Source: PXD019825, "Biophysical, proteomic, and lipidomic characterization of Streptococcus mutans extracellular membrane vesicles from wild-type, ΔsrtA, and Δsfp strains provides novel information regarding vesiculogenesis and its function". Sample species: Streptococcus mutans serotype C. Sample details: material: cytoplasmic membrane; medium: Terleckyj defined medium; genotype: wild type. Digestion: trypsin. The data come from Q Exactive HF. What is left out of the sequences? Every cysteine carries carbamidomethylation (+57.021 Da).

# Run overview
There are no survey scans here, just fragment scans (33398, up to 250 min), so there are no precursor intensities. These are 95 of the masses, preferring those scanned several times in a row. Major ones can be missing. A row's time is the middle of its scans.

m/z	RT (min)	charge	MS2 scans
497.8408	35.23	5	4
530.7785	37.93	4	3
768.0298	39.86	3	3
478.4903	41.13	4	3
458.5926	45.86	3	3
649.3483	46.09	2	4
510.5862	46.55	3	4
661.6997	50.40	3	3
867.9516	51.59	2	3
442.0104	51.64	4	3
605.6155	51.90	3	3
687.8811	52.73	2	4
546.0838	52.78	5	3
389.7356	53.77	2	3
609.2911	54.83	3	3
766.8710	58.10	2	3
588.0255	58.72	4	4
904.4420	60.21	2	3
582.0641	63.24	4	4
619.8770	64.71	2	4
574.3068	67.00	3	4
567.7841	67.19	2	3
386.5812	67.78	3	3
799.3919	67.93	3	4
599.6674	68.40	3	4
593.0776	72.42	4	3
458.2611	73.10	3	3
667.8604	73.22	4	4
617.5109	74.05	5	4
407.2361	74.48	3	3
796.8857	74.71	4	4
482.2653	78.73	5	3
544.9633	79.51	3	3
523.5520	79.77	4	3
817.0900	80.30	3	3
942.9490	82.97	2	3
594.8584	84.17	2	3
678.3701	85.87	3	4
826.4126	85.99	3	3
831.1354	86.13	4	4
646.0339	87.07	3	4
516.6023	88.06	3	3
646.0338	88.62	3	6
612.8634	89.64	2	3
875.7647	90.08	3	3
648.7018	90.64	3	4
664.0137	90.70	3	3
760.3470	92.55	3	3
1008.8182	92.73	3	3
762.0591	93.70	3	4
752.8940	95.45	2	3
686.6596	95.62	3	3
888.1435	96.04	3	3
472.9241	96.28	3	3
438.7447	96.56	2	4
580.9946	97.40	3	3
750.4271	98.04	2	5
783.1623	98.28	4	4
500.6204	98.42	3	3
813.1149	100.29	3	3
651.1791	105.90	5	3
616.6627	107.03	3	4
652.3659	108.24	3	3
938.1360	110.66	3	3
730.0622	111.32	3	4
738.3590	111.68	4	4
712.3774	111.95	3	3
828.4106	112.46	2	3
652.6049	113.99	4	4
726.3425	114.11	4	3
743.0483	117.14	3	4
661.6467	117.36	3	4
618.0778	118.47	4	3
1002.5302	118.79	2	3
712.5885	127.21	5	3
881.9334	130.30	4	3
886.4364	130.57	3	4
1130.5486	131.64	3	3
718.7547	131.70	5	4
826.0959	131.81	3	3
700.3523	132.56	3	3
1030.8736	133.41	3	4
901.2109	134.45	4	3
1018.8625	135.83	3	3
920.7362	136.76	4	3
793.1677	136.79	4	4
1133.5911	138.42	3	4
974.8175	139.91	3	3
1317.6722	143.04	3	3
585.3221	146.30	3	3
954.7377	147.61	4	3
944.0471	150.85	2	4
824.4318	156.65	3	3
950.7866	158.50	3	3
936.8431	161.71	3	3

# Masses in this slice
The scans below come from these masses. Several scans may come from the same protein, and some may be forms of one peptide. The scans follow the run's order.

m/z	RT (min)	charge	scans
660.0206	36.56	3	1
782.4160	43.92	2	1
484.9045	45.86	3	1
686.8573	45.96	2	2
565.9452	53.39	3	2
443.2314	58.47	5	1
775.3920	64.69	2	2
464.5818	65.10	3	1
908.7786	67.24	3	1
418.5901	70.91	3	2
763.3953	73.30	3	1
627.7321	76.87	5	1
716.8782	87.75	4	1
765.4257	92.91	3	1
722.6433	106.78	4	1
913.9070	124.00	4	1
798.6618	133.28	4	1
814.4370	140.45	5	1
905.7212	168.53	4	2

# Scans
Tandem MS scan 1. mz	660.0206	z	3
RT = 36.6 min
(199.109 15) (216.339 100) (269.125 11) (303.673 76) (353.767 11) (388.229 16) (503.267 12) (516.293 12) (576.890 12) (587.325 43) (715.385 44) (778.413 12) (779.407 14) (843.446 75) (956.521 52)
Labelled peaks: b_3-H2O at 269.125 | y_4 at 388.229 | y_5 at 516.293 | y_6 at 587.325 | y_7 at 715.385 | b_8-H2O at 778.413 | b_8-NH3 at 779.407 | y_8 at 843.446 | y_9 at 956.521
Proposed peptide: QTGKLPGNPEIQQAQAAAR [0.90]
Source protein: Clp-like ATP-dependent protease, ATP-binding subunit (clp, Q8DUH3)

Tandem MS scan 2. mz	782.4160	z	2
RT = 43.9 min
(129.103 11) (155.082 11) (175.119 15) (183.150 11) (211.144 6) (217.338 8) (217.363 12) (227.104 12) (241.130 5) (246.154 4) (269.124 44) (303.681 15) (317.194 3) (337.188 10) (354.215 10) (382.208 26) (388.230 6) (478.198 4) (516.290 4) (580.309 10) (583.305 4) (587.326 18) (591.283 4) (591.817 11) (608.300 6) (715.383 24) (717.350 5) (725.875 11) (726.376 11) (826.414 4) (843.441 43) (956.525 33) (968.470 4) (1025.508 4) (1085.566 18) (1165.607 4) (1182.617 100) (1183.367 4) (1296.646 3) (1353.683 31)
Compared with scan 1, the neutral mass is about 414.22 Da lighter. Recurring here: that scan's y_4, y_5, y_6, y_7, y_8 and y_9.
Labelled peaks: internal-PG at 155.082 | y_1 at 175.119 | a_2 at 183.150 | b_2 at 211.144 | internal-PE at 227.104 | y_2 at 246.154 | internal-PGN at 269.124 | y_3 at 317.194 | a_4 at 354.215 | b_4 at 382.208 | y_4 at 388.230 | y_5 at 516.290 | a_6 at 580.309 | y_11-NH3(2+) at 583.305 | y_6 at 587.326 | b_6-NH3 at 591.283 | y_11(2+) at 591.817 | b_6 at 608.300 | y_7 at 715.383 | y_14-NH3(2+) at 717.350 | y_14(2+) at 725.875 | y_14(2+) isotope at 726.376 | y_8-NH3 at 826.414 | y_8 at 843.441 | y_9 at 956.525 | y_10 at 1085.566 | y_11-NH3 at 1165.607 | y_11 at 1182.617 | y_12 at 1296.646 | y_13 at 1353.683
Proposed peptide: LPGNPEIQQAQAAAR [0.99]
Source protein: Clp-like ATP-dependent protease, ATP-binding subunit (clp, Q8DUH3)

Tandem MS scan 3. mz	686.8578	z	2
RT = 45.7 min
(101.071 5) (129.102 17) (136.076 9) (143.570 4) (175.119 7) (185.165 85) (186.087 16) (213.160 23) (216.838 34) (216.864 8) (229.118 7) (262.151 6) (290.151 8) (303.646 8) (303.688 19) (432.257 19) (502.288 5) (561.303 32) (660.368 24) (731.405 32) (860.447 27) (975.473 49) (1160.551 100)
Labelled peaks: Q immonium at 101.071 | y_1 at 175.119 | a_2 at 185.165 | internal-GQ at 186.087 | b_2 at 213.160 | internal-VE at 229.118 | y_2 at 262.151 | y_4 at 432.257 | y_5 at 561.303 | y_6 at 660.368 | y_7 at 731.405 | y_8 at 860.447 | y_9 at 975.473 | y_11 at 1160.551
Proposed peptide: VIGQDEAVEAVSR [0.99]
Source protein: Clp-like ATP-dependent protease, ATP-binding subunit (clp, Q8DUH3)

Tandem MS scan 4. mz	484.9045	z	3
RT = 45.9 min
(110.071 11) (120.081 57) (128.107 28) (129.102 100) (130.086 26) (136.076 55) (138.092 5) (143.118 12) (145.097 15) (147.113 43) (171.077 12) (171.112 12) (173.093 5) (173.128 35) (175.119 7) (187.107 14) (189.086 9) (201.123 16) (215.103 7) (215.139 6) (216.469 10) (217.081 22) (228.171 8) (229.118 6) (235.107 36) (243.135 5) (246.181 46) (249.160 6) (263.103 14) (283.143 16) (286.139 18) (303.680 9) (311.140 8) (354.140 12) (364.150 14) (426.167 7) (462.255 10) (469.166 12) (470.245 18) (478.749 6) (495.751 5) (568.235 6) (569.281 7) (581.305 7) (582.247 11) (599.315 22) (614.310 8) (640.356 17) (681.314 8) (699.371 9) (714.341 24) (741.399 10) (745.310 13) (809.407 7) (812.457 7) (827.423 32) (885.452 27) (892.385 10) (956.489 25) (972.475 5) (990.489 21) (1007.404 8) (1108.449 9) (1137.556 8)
Labelled peaks: H immonium at 110.071 | F immonium at 120.081 | y_1-H2O at 129.102 | y_1-NH3 at 130.086 | Y immonium at 136.076 | y_1 at 147.113 | a_2 at 173.128 | internal-DV-CO at 187.107 | internal-TD-CO at 189.086 | b_2 at 201.123 | internal-DV at 215.103 | internal-TD at 217.081 | y_2-H2O at 228.171 | internal-LD at 229.118 | internal-DF-CO at 235.107 | y_2 at 246.181 | internal-DF at 263.103 | internal-FY-CO at 283.143 | internal-FY at 311.140 | internal-DHT at 354.140 | internal-TDF at 364.150 | internal-DFY at 426.167 | y_4 at 462.255 | internal-DHTD at 469.166 | y_8(2+) at 495.751 | y_9(2+) at 569.281 | y_5-H2O at 581.305 | y_5 at 599.315 | y_6 at 714.341 | y_7-H2O at 809.407 | y_7 at 827.423 | y_8-H2O at 972.475 | y_8 at 990.489 | y_9 at 1137.556
Proposed peptide: VTDFYLDHTDVK [0.99]
Source protein: Clp-like ATP-dependent protease, ATP-binding subunit (clp, Q8DUH3)
Likely interfering peptide: IGIDVAGSTGIGHTR, charge 3, m/z 485.26; its peaks: b_2 at 171.112 | y_1 at 175.119 | y_4 at 470.245 | y_6 at 640.356 | y_7 at 741.399 | y_9 at 885.452 | y_10 at 956.489

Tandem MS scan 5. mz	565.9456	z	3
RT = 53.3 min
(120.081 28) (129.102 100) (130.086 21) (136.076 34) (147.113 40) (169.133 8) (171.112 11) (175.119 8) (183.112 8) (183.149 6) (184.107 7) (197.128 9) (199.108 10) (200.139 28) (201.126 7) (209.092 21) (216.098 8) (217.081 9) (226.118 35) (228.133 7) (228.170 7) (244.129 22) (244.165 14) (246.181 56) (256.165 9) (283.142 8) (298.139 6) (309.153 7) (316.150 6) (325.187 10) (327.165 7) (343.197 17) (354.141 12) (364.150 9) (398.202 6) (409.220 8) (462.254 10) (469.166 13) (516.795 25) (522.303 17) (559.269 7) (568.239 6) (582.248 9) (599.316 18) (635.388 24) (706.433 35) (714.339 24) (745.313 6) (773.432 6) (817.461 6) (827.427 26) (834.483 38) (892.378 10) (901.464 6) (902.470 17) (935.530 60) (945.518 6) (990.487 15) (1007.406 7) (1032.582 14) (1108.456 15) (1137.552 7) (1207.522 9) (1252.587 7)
Relative to scan 4, the neutral mass is about 243.12 Da heavier. The peaks in common include that scan's y_1, y_2, y_4, y_5, y_6, y_7, y_8 and y_9.
Labelled peaks: F immonium at 120.081 | y_1-H2O at 129.102 | y_1-NH3 at 130.086 | Y immonium at 136.076 | y_1 at 147.113 | b_2-H2O at 226.118 | y_2-H2O at 228.170 | b_2 at 244.129 | y_2 at 246.181 | internal-VTD-H2O at 298.139 | internal-VTD at 316.150 | b_3-H2O at 325.187 | b_3 at 343.197 | internal-DHT at 354.141 | internal-TDF at 364.150 | y_4 at 462.254 | internal-DHTD at 469.166 | b_5 at 559.269 | y_5 at 599.316 | y_6 at 714.339 | y_7 at 827.427 | y_8 at 990.487 | y_9 at 1137.552 | y_10 at 1252.587
Proposed peptide: DKVTDFYLDHTDVK [0.99]
Source protein: Clp-like ATP-dependent protease, ATP-binding subunit (clp, Q8DUH3)

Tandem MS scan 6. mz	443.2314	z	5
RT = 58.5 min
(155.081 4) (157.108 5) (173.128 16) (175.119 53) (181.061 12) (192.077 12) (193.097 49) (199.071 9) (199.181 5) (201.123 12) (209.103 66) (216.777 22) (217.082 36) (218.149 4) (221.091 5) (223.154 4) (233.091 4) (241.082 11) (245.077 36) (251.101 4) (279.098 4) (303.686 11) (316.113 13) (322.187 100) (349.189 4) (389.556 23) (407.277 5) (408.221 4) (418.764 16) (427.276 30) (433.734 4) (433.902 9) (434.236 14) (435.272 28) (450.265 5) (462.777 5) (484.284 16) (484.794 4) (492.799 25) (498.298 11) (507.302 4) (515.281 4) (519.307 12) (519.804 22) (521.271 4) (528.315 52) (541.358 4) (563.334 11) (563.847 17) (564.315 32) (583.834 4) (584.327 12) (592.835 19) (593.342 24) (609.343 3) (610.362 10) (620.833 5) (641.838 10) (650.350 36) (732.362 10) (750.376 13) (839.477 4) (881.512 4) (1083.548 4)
Labelled peaks: y_1-H2O at 157.108 | y_1 at 175.119 | internal-GY-CO at 193.097 | b_2 at 209.103 | internal-DE-CO at 217.082 | internal-GY at 221.091 | internal-DE at 245.077 | internal-YD-CO at 251.101 | internal-YD at 279.098 | internal-EEG at 316.113 | b_3 at 322.187 | a_4 at 407.277 | y_7-NH3(2+) at 418.764 | y_7(2+) at 427.276 | y_11(3+) at 433.902 | y_11(3+) isotope at 434.236 | b_4 at 435.272 | y_8-NH3(2+) at 484.284 | y_8(2+) at 492.799 | y_9-NH3(2+) at 519.804 | y_9(2+) at 528.315 | y_4 at 541.358 | b_5 at 564.315 | y_10-H2O(2+) at 583.834 | y_10-NH3(2+) at 584.327 | y_10(2+) at 592.835 | y_10(2+) isotope at 593.342 | y_11-NH3(2+) at 641.838 | y_11(2+) at 650.350 | b_7-H2O at 732.362 | b_7 at 750.376
Proposed peptide: AHLIEEGYDEAMGVRPLRR [0.99]
Source protein: Clp-like ATP-dependent protease, ATP-binding subunit (clp, Q8DUH3)

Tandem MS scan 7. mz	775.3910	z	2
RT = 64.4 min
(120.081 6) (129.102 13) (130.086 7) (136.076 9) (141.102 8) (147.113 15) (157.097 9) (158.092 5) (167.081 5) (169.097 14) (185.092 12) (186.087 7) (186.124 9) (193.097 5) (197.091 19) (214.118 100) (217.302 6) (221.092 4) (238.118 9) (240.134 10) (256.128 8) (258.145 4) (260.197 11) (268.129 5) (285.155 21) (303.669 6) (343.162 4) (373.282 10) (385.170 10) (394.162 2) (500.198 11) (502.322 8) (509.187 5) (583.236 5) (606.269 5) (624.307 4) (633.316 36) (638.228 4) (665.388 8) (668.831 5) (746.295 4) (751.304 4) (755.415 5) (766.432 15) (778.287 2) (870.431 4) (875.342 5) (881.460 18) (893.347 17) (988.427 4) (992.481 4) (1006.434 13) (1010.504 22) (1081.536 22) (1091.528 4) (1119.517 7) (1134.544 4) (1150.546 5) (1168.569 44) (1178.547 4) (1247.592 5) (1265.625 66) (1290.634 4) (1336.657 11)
Labelled peaks: y_1-H2O at 129.102 | y_1-NH3 at 130.086 | Y immonium at 136.076 | internal-AP-CO at 141.102 | y_1 at 147.113 | internal-PS-CO at 157.097 | internal-NA-CO at 158.092 | internal-PS-H2O at 167.081 | internal-AP at 169.097 | internal-PS at 185.092 | internal-NA at 186.087 | a_2 at 186.124 | b_2-NH3 at 197.091 | b_2 at 214.118 | internal-APS-H2O at 238.118 | internal-APS at 256.128 | y_2 at 260.197 | b_3-NH3 at 268.129 | b_3 at 285.155 | y_3 at 373.282 | internal-PSAE at 385.170 | internal-TYE at 394.162 | internal-PSAED at 500.198 | y_4 at 502.322 | internal-EDTY at 509.187 | y_11-H2O(2+) at 624.307 | y_11(2+) at 633.316 | y_5 at 665.388 | y_12(2+) at 668.831 | y_6 at 766.432 | y_7 at 881.460 | y_8 at 1010.504 | y_9 at 1081.536 | y_10 at 1168.569 | y_11 at 1265.625 | y_12 at 1336.657
Proposed peptide: VNAPSAEDTYEILK [0.99]
Source protein: Clp-like ATP-dependent protease, ATP-binding subunit (clp, Q8DUH3)

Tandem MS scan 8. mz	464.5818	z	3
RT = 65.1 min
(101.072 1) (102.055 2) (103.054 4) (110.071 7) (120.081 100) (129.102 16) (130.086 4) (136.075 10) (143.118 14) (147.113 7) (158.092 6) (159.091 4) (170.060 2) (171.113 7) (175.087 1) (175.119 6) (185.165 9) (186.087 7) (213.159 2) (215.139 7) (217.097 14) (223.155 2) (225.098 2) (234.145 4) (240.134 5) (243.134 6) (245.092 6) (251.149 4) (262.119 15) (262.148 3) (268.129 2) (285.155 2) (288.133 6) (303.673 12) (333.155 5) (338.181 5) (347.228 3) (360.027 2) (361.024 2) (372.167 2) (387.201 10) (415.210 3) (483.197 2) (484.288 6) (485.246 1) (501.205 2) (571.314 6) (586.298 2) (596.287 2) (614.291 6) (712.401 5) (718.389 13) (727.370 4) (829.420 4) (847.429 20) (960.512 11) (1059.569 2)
Labelled peaks: E immonium at 102.055 | H immonium at 110.071 | F immonium at 120.081 | y_1-H2O at 129.102 | y_1-NH3 at 130.086 | internal-AV-CO at 143.118 | y_1 at 147.113 | internal-NA-CO at 158.092 | internal-AV at 171.113 | internal-VI-CO at 185.165 | internal-NA at 186.087 | internal-VI at 213.159 | internal-IE-CO at 215.139 | internal-HL-CO at 223.155 | internal-SH at 225.098 | y_2 at 234.145 | internal-IE at 243.134 | b_2-NH3 at 245.092 | internal-HL at 251.149 | b_2 at 262.119 | internal-NAV at 285.155 | b_3 at 333.155 | internal-SHL at 338.181 | y_3 at 347.228 | internal-FSH at 372.167 | y_7-H2O(2+) at 415.210 | y_4 at 484.288 | internal-FSHL at 485.246 | internal-EFSH at 501.205 | y_5 at 571.314 | y_6 at 718.389 | y_7-H2O at 829.420 | y_7 at 847.429 | y_8 at 960.512 | y_9 at 1059.569
Proposed peptide: FNAVIEFSHLSK [0.99]
Source protein: Clp-like ATP-dependent protease, ATP-binding subunit (clp, Q8DUH3)

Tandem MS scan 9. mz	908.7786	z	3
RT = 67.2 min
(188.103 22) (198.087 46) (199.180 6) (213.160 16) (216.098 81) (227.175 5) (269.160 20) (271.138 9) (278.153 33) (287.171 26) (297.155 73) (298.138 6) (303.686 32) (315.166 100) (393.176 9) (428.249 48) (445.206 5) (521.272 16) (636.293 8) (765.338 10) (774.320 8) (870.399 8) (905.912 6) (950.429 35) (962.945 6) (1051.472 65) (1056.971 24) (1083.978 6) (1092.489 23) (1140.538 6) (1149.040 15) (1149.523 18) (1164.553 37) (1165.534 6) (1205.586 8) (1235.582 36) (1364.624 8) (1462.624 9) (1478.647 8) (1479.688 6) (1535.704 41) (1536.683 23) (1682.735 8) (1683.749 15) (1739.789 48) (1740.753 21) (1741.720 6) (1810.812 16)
Labelled peaks: a_2 at 188.103 | b_2-H2O at 198.087 | internal-II-CO at 199.180 | internal-VI at 213.160 | b_2 at 216.098 | internal-II at 227.175 | y_2 at 278.153 | a_3 at 287.171 | b_3-H2O at 297.155 | b_3-NH3 at 298.138 | b_3 at 315.166 | y_3 at 393.176 | b_4 at 428.249 | y_4 at 521.272 | y_5 at 636.293 | y_6 at 765.338 | y_16(2+) at 870.399 | y_17(2+) at 905.912 | y_8 at 950.429 | y_18(2+) at 962.945 | y_9 at 1051.472 | y_20(2+) at 1056.971 | y_21-NH3(2+) at 1083.978 | y_21(2+) at 1092.489 | y_22-NH3(2+) at 1140.538 | y_22(2+) at 1149.040 | y_10 at 1164.553 | y_23(2+) at 1205.586 | y_11 at 1235.582 | y_12 at 1364.624 | y_14 at 1535.704 | y_16 at 1739.789 | y_17 at 1810.812
Proposed peptide: NTVIIATSNAGFGNEALTGQEDKDMK [0.99]
Source protein: Clp-like ATP-dependent protease, ATP-binding subunit (clp, Q8DUH3)

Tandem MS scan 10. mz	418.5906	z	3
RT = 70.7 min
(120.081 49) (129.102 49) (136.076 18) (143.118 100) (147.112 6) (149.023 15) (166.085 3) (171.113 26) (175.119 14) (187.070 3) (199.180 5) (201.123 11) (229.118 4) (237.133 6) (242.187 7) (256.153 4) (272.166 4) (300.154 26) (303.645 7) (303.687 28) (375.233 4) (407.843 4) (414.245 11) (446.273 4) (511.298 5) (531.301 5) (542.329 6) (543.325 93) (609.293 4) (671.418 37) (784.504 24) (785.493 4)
Labelled peaks: a_2 at 143.118 | b_2 at 171.113 | y_1 at 175.119 | internal-AD at 187.070 | internal-LS at 201.123 | internal-DI at 229.118 | internal-IK at 242.187 | y_5(2+) at 272.166 | internal-LAD at 300.154 | y_3 at 375.233 | y_4 at 446.273 | y_10(2+) at 542.329 | y_5 at 543.325 | y_6 at 671.418 | y_7 at 784.504
Proposed peptide: GLADIIKPALSR [0.99]
Source protein: Clp-like ATP-dependent protease, ATP-binding subunit (clp, Q8DUH3)

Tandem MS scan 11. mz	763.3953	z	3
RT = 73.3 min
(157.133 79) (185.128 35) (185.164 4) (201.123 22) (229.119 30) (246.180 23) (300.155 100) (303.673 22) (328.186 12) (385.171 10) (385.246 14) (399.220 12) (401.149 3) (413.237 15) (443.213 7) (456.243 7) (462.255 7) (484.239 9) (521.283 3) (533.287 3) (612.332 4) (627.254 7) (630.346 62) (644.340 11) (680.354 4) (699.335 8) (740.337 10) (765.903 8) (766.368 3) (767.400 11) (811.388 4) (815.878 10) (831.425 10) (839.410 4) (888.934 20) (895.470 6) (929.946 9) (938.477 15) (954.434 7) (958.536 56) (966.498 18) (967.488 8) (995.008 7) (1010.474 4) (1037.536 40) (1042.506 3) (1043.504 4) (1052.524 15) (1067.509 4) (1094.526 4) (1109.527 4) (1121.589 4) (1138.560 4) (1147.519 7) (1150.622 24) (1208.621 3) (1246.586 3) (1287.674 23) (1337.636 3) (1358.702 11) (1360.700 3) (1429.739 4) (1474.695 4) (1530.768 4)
Labelled peaks: a_2 at 157.133 | b_2 at 185.128 | internal-ID-CO at 201.123 | internal-ID at 229.119 | y_2 at 246.180 | b_3 at 300.155 | internal-DLV at 328.186 | internal-PATD at 385.171 | a_4 at 385.246 | b_4 at 413.237 | internal-DLVD at 443.213 | y_4 at 462.255 | internal-PATDV at 484.239 | y_5 at 533.287 | y_6-H2O at 612.332 | y_6 at 630.346 | y_12(2+) at 644.340 | y_15(2+) at 765.903 | y_7 at 767.400 | y_16(2+) at 831.425 | y_17(2+) at 888.934 | y_8 at 895.470 | y_18-NH3(2+) at 929.946 | y_18(2+) at 938.477 | y_9 at 966.498 | y_19(2+) at 995.008 | y_10 at 1037.536 | y_20-H2O(2+) at 1043.504 | y_20(2+) at 1052.524 | b_11 at 1138.560 | y_11 at 1150.622 | y_12 at 1287.674 | y_13 at 1358.702 | y_14 at 1429.739
Proposed peptide: AIDLVDMTAAHLAAQHPATDVK [0.99]
Source protein: Clp-like ATP-dependent protease, ATP-binding subunit (clp, Q8DUH3)

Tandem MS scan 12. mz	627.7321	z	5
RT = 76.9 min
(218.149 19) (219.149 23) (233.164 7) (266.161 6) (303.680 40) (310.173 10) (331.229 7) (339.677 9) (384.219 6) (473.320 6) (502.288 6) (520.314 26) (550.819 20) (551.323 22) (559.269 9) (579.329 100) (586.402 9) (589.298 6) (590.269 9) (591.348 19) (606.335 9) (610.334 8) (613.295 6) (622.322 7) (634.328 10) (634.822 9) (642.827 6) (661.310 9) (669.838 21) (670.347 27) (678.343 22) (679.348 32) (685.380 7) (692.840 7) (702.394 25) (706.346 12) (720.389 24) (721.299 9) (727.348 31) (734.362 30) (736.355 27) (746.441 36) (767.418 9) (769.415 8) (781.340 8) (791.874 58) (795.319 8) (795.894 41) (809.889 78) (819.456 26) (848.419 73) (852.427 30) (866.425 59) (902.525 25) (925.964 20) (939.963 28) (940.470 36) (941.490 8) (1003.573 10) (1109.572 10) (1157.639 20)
Labelled peaks: y_2 at 218.149 | y_3 at 331.229 | y_10(2+) at 502.288 | y_11(2+) at 550.819 | y_11(2+) isotope at 551.323 | b_10(2+) at 559.269 | y_12(2+) at 579.329 | b_6 at 661.310 | b_13(2+) at 692.840 | y_14(2+) at 702.394 | b_14-H2O(2+) at 727.348 | b_14(2+) at 736.355 | y_7 at 746.441 | b_15(2+) at 809.889 | b_16(2+) at 866.425 | y_9 at 902.525 | b_17(2+) at 939.963 | b_17(2+) isotope at 940.470 | y_10 at 1003.573 | y_12 at 1157.639
Proposed peptide: NRAGFDEGNRPIGSFLFVGPTGVGKTELAK [0.90]
Source protein: Clp-like ATP-dependent protease, ATP-binding subunit (clp, Q8DUH3)

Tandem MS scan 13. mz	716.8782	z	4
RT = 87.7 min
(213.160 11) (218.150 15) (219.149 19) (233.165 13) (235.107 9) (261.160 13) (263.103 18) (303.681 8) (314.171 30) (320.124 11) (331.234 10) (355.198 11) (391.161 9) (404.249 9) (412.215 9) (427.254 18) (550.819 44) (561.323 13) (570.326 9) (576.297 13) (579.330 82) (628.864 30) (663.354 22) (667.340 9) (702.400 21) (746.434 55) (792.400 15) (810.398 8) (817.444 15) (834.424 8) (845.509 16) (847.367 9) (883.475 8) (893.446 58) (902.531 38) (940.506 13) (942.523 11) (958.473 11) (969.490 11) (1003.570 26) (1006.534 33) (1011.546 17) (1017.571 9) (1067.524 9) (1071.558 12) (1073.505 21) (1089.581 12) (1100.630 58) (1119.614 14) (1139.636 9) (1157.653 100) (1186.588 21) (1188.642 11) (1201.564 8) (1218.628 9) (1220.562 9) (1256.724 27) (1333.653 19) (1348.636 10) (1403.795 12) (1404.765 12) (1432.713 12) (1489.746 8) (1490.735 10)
Compared with scan 12, this peptide measures about 270.14 Da lighter. Recurring here: that scan's y_3, y_7, y_9, y_10, y_11(2+), y_12, y_12(2+) and y_14(2+). Shifted by that mass: scan 12's b_6 to 391.161 (b_4 here).
Labelled peaks: y_2 at 218.150 | internal-FL-CO at 233.165 | internal-SF at 235.107 | internal-FL at 261.160 | internal-FD at 263.103 | internal-GFD at 320.124 | y_3 at 331.234 | internal-PIGS at 355.198 | b_4 at 391.161 | y_11(2+) at 550.819 | y_5 at 561.323 | y_12-H2O(2+) at 570.326 | y_12(2+) at 579.330 | y_13(2+) at 628.864 | y_14(2+) at 702.400 | y_7 at 746.434 | y_8 at 845.509 | b_8 at 847.367 | y_9 at 902.531 | y_10 at 1003.570 | y_11 at 1100.630 | y_12-H2O at 1139.636 | y_12 at 1157.653 | b_12 at 1201.564 | y_13 at 1256.724 | b_13 at 1348.636 | y_14 at 1403.795
Proposed peptide: AGFDEGNRPIGSFLFVGPTGVGKTELAK [0.99]
Source protein: Clp-like ATP-dependent protease, ATP-binding subunit (clp, Q8DUH3)
Likely interfering peptide: IAELITEGANVFR, charge 2, m/z 716.89; its peaks: b_3 at 314.171 | b_4 at 427.254 | y_6 at 663.354 | y_7 at 792.400 | y_8 at 893.446 | y_9 at 1006.534 | y_10 at 1119.614

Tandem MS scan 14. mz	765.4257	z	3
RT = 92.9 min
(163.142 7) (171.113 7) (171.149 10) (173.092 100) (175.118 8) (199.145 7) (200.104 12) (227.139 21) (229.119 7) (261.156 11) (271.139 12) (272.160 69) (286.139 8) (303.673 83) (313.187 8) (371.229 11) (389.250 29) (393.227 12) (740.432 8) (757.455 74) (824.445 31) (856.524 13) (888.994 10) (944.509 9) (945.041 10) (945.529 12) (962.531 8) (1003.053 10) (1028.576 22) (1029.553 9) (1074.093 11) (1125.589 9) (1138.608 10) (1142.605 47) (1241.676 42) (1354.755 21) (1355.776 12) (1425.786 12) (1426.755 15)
Labelled peaks: internal-AV at 171.113 | internal-VV-CO at 171.149 | b_2 at 173.092 | internal-VV at 199.145 | internal-AQ at 200.104 | internal-VE at 229.119 | y_2 at 261.156 | internal-AQA at 271.139 | b_3 at 272.160 | internal-VEG at 286.139 | internal-LAQ at 313.187 | b_4 at 371.229 | y_3 at 389.250 | y_7-NH3 at 740.432 | y_7 at 757.455 | y_8 at 856.524 | y_18-H2O(2+) at 888.994 | y_19(2+) at 962.531 | y_20-H2O(2+) at 1003.053 | y_10 at 1028.576 | y_11-NH3 at 1125.589 | y_11 at 1142.605 | y_12 at 1241.676 | y_13 at 1354.755 | y_14 at 1425.786
Proposed peptide: TAVVEGLAQAIVNGDVPASIKNK [0.99]
Source protein: Clp-like ATP-dependent protease, ATP-binding subunit (clp, Q8DUH3)

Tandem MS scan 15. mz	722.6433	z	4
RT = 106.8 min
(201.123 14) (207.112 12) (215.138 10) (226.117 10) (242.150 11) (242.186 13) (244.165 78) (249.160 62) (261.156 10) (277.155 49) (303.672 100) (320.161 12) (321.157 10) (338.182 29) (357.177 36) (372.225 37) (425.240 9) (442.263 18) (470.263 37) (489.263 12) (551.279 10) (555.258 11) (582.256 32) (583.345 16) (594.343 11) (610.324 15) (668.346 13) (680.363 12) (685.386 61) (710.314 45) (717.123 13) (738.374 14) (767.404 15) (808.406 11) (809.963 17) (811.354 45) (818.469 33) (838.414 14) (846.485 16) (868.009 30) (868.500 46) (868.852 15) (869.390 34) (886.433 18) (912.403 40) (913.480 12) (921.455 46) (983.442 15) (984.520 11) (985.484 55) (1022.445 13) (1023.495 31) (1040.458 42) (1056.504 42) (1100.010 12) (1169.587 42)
Labelled peaks: b_3 at 242.150 | y_2-NH3 at 321.157 | y_2 at 338.182 | b_4 at 357.177 | a_5 at 442.263 | b_5 at 470.263 | y_4 at 582.256 | b_6 at 583.345 | y_5 at 710.314 | b_16-NH3(2+) at 809.963 | y_6 at 811.354 | b_16(2+) at 818.469 | b_17(2+) at 868.009 | y_7 at 912.403 | y_8 at 983.442 | y_9-H2O at 1022.445 | y_9 at 1040.458
Proposed peptide: GLADIIKPALSRGELTVIGATTQDEYR [0.99]
Source protein: Clp-like ATP-dependent protease, ATP-binding subunit (clp, Q8DUH3)

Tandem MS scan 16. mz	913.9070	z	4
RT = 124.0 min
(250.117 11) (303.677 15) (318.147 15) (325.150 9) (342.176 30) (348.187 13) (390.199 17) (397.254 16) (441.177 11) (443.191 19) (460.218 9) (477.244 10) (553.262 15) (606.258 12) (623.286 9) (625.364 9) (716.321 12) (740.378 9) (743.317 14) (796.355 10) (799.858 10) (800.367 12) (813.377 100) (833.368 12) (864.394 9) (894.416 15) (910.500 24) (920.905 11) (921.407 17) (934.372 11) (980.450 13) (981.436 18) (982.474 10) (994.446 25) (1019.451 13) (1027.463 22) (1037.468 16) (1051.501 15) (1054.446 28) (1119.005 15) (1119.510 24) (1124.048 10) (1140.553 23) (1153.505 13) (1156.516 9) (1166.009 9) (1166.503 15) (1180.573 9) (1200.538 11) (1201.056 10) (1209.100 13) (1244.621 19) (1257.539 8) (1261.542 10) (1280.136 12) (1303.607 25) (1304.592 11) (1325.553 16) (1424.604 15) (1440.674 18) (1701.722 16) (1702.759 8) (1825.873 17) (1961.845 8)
Labelled peaks: y_13(2+) at 743.317 | y_14(2+) at 799.858 | y_16(2+) at 920.905 | y_7-NH3 at 921.407 | y_17(2+) at 994.446 | b_9 at 1019.451 | y_20(2+) at 1166.009 | y_10-NH3 at 1166.503
Proposed peptide: ANFNGRDPFGNMDDIFNQLMGNMGGYNSENRR at M+1 [0.55]
Source protein: Clp-like ATP-dependent protease, ATP-binding subunit (clp, Q8DUH3), if the peptide is right

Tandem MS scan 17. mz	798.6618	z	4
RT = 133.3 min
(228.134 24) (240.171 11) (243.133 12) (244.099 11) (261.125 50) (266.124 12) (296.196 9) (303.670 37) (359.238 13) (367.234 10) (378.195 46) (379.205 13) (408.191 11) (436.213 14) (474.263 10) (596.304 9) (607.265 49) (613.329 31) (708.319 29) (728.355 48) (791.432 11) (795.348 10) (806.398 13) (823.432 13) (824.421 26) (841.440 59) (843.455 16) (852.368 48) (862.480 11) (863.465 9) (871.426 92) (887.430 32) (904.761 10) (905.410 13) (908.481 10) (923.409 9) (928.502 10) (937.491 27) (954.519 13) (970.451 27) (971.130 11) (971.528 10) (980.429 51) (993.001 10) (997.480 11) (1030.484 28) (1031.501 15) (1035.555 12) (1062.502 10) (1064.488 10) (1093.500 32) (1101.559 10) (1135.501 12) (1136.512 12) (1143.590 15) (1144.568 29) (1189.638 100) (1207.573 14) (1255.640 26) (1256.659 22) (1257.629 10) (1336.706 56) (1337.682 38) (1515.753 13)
Labelled peaks: y_4 at 378.195 | b_6-H2O at 596.304 | y_7 at 607.265 | y_8 at 708.319 | b_7 at 728.355 | y_9 at 795.348 | b_8-H2O at 823.432 | b_8-NH3 at 824.421 | b_8 at 841.440 | y_10 at 852.368 | y_11-H2O at 905.410 | y_11 at 923.409 | b_9-NH3 at 937.491 | b_9 at 954.519 | y_12 at 980.429 | y_13 at 1093.500 | b_22-NH3(2+) at 1189.638
Proposed peptide: EVKEAGNIILFFDEIHQILGAGSTGGDSGSK at M+2 [0.80]; alternatively EVKEAGNIILFFDEIHQ(deam)ILGAGSTGGDSGSK at M+1 [0.10]
The 1 Da shift has two readings: isotope or deamidation.
Source protein: Clp-like ATP-dependent protease, ATP-binding subunit (clp, Q8DUH3)

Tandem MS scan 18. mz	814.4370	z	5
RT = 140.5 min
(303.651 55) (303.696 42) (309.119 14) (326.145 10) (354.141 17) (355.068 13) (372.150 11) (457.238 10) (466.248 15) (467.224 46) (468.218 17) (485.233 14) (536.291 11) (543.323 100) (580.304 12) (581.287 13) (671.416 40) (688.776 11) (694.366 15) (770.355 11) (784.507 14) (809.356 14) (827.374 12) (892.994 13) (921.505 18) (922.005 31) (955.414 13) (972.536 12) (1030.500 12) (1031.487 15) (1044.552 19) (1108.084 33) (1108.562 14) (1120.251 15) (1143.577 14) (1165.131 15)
Against scan 10, this peptide measures about 2814.40 Da heavier. The peaks in common include scan 10's y_5, y_6 and y_7.
Labelled peaks: b_4-H2O at 354.141 | b_4 at 372.150 | a_5 at 457.238 | b_5-H2O at 467.224 | b_5 at 485.233 | y_5 at 543.323 | b_6-H2O at 580.304 | b_6-NH3 at 581.287 | y_6 at 671.416 | y_7 at 784.507 | y_18(2+) at 892.994 | y_19(2+) at 921.505 | y_19(2+) isotope at 922.005 | y_24(2+) at 1108.084
Proposed peptide: EAGNIILFFDEIHQILGAGSTGGDSGSKGLADIIKPALSR [0.60]
Source protein: Clp-like ATP-dependent protease, ATP-binding subunit (clp, Q8DUH3), if the peptide is right

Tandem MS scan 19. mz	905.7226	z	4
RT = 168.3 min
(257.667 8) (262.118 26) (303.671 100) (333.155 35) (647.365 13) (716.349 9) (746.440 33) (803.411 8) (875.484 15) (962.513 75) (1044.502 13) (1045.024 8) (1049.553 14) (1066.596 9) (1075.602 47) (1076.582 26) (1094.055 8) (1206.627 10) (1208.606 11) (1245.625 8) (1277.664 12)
Labelled peaks: b_2 at 262.118 | b_3 at 333.155 | y_6 at 647.365 | y_7 at 746.440 | b_7-H2O at 803.411 | y_8 at 875.484 | y_9 at 962.513 | b_18(2+) at 1044.502 | y_10 at 1075.602 | b_19(2+) at 1094.055 | y_11 at 1206.627 | b_11 at 1245.625
Proposed peptide: FNAVIEFSHLSKEDLDEIVNLMLSEVNTTLAK [0.90]
Source protein: Clp-like ATP-dependent protease, ATP-binding subunit (clp, Q8DUH3)

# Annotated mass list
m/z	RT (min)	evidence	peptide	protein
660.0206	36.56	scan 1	QTGKLPGNPEIQQAQAAAR	clp
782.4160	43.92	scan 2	LPGNPEIQQAQAAAR	clp
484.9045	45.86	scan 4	VTDFYLDHTDVK	clp
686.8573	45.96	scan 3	VIGQDEAVEAVSR	clp
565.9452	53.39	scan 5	DKVTDFYLDHTDVK	clp
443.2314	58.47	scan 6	AHLIEEGYDEAMGVRPLRR	clp
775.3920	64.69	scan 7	VNAPSAEDTYEILK	clp
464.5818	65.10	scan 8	FNAVIEFSHLSK	clp
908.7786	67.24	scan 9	NTVIIATSNAGFGNEALTGQEDKDMK	clp
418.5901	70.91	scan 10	GLADIIKPALSR	clp
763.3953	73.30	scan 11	AIDLVDMTAAHLAAQHPATDVK	clp
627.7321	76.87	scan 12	NRAGFDEGNRPIGSFLFVGPTGVGKTELAK	clp
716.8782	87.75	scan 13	AGFDEGNRPIGSFLFVGPTGVGKTELAK	clp
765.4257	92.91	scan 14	TAVVEGLAQAIVNGDVPASIKNK	clp
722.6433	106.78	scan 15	GLADIIKPALSRGELTVIGATTQDEYR	clp
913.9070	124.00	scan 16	ANFNGRDPFGNMDDIFNQLMGNMGGYNSENRR at M+1 (uncertain)	clp, if the peptide is right
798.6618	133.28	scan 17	EVKEAGNIILFFDEIHQILGAGSTGGDSGSK at M+2 (uncertain)	clp
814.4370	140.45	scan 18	EAGNIILFFDEIHQILGAGSTGGDSGSKGLADIIKPALSR (uncertain)	clp, if the peptide is right
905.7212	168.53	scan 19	FNAVIEFSHLSKEDLDEIVNLMLSEVNTTLAK	clp

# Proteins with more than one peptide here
- Scans 1, 2, 3, 4, 5, 6, 7, 8, 9, 10, 11, 12, 13, 14, 15, 17 and 19: 17 peptides of Clp-like ATP-dependent protease, ATP-binding subunit (clp, Q8DUH3). These scans cover residues 51-69, 129-151, 181-238, 256-269, 308-329, 418-430, 435-464, 560-585, 602-633, 646-664 and 672-685 of its 701 residues. Scans 16 and 18 may belong here too.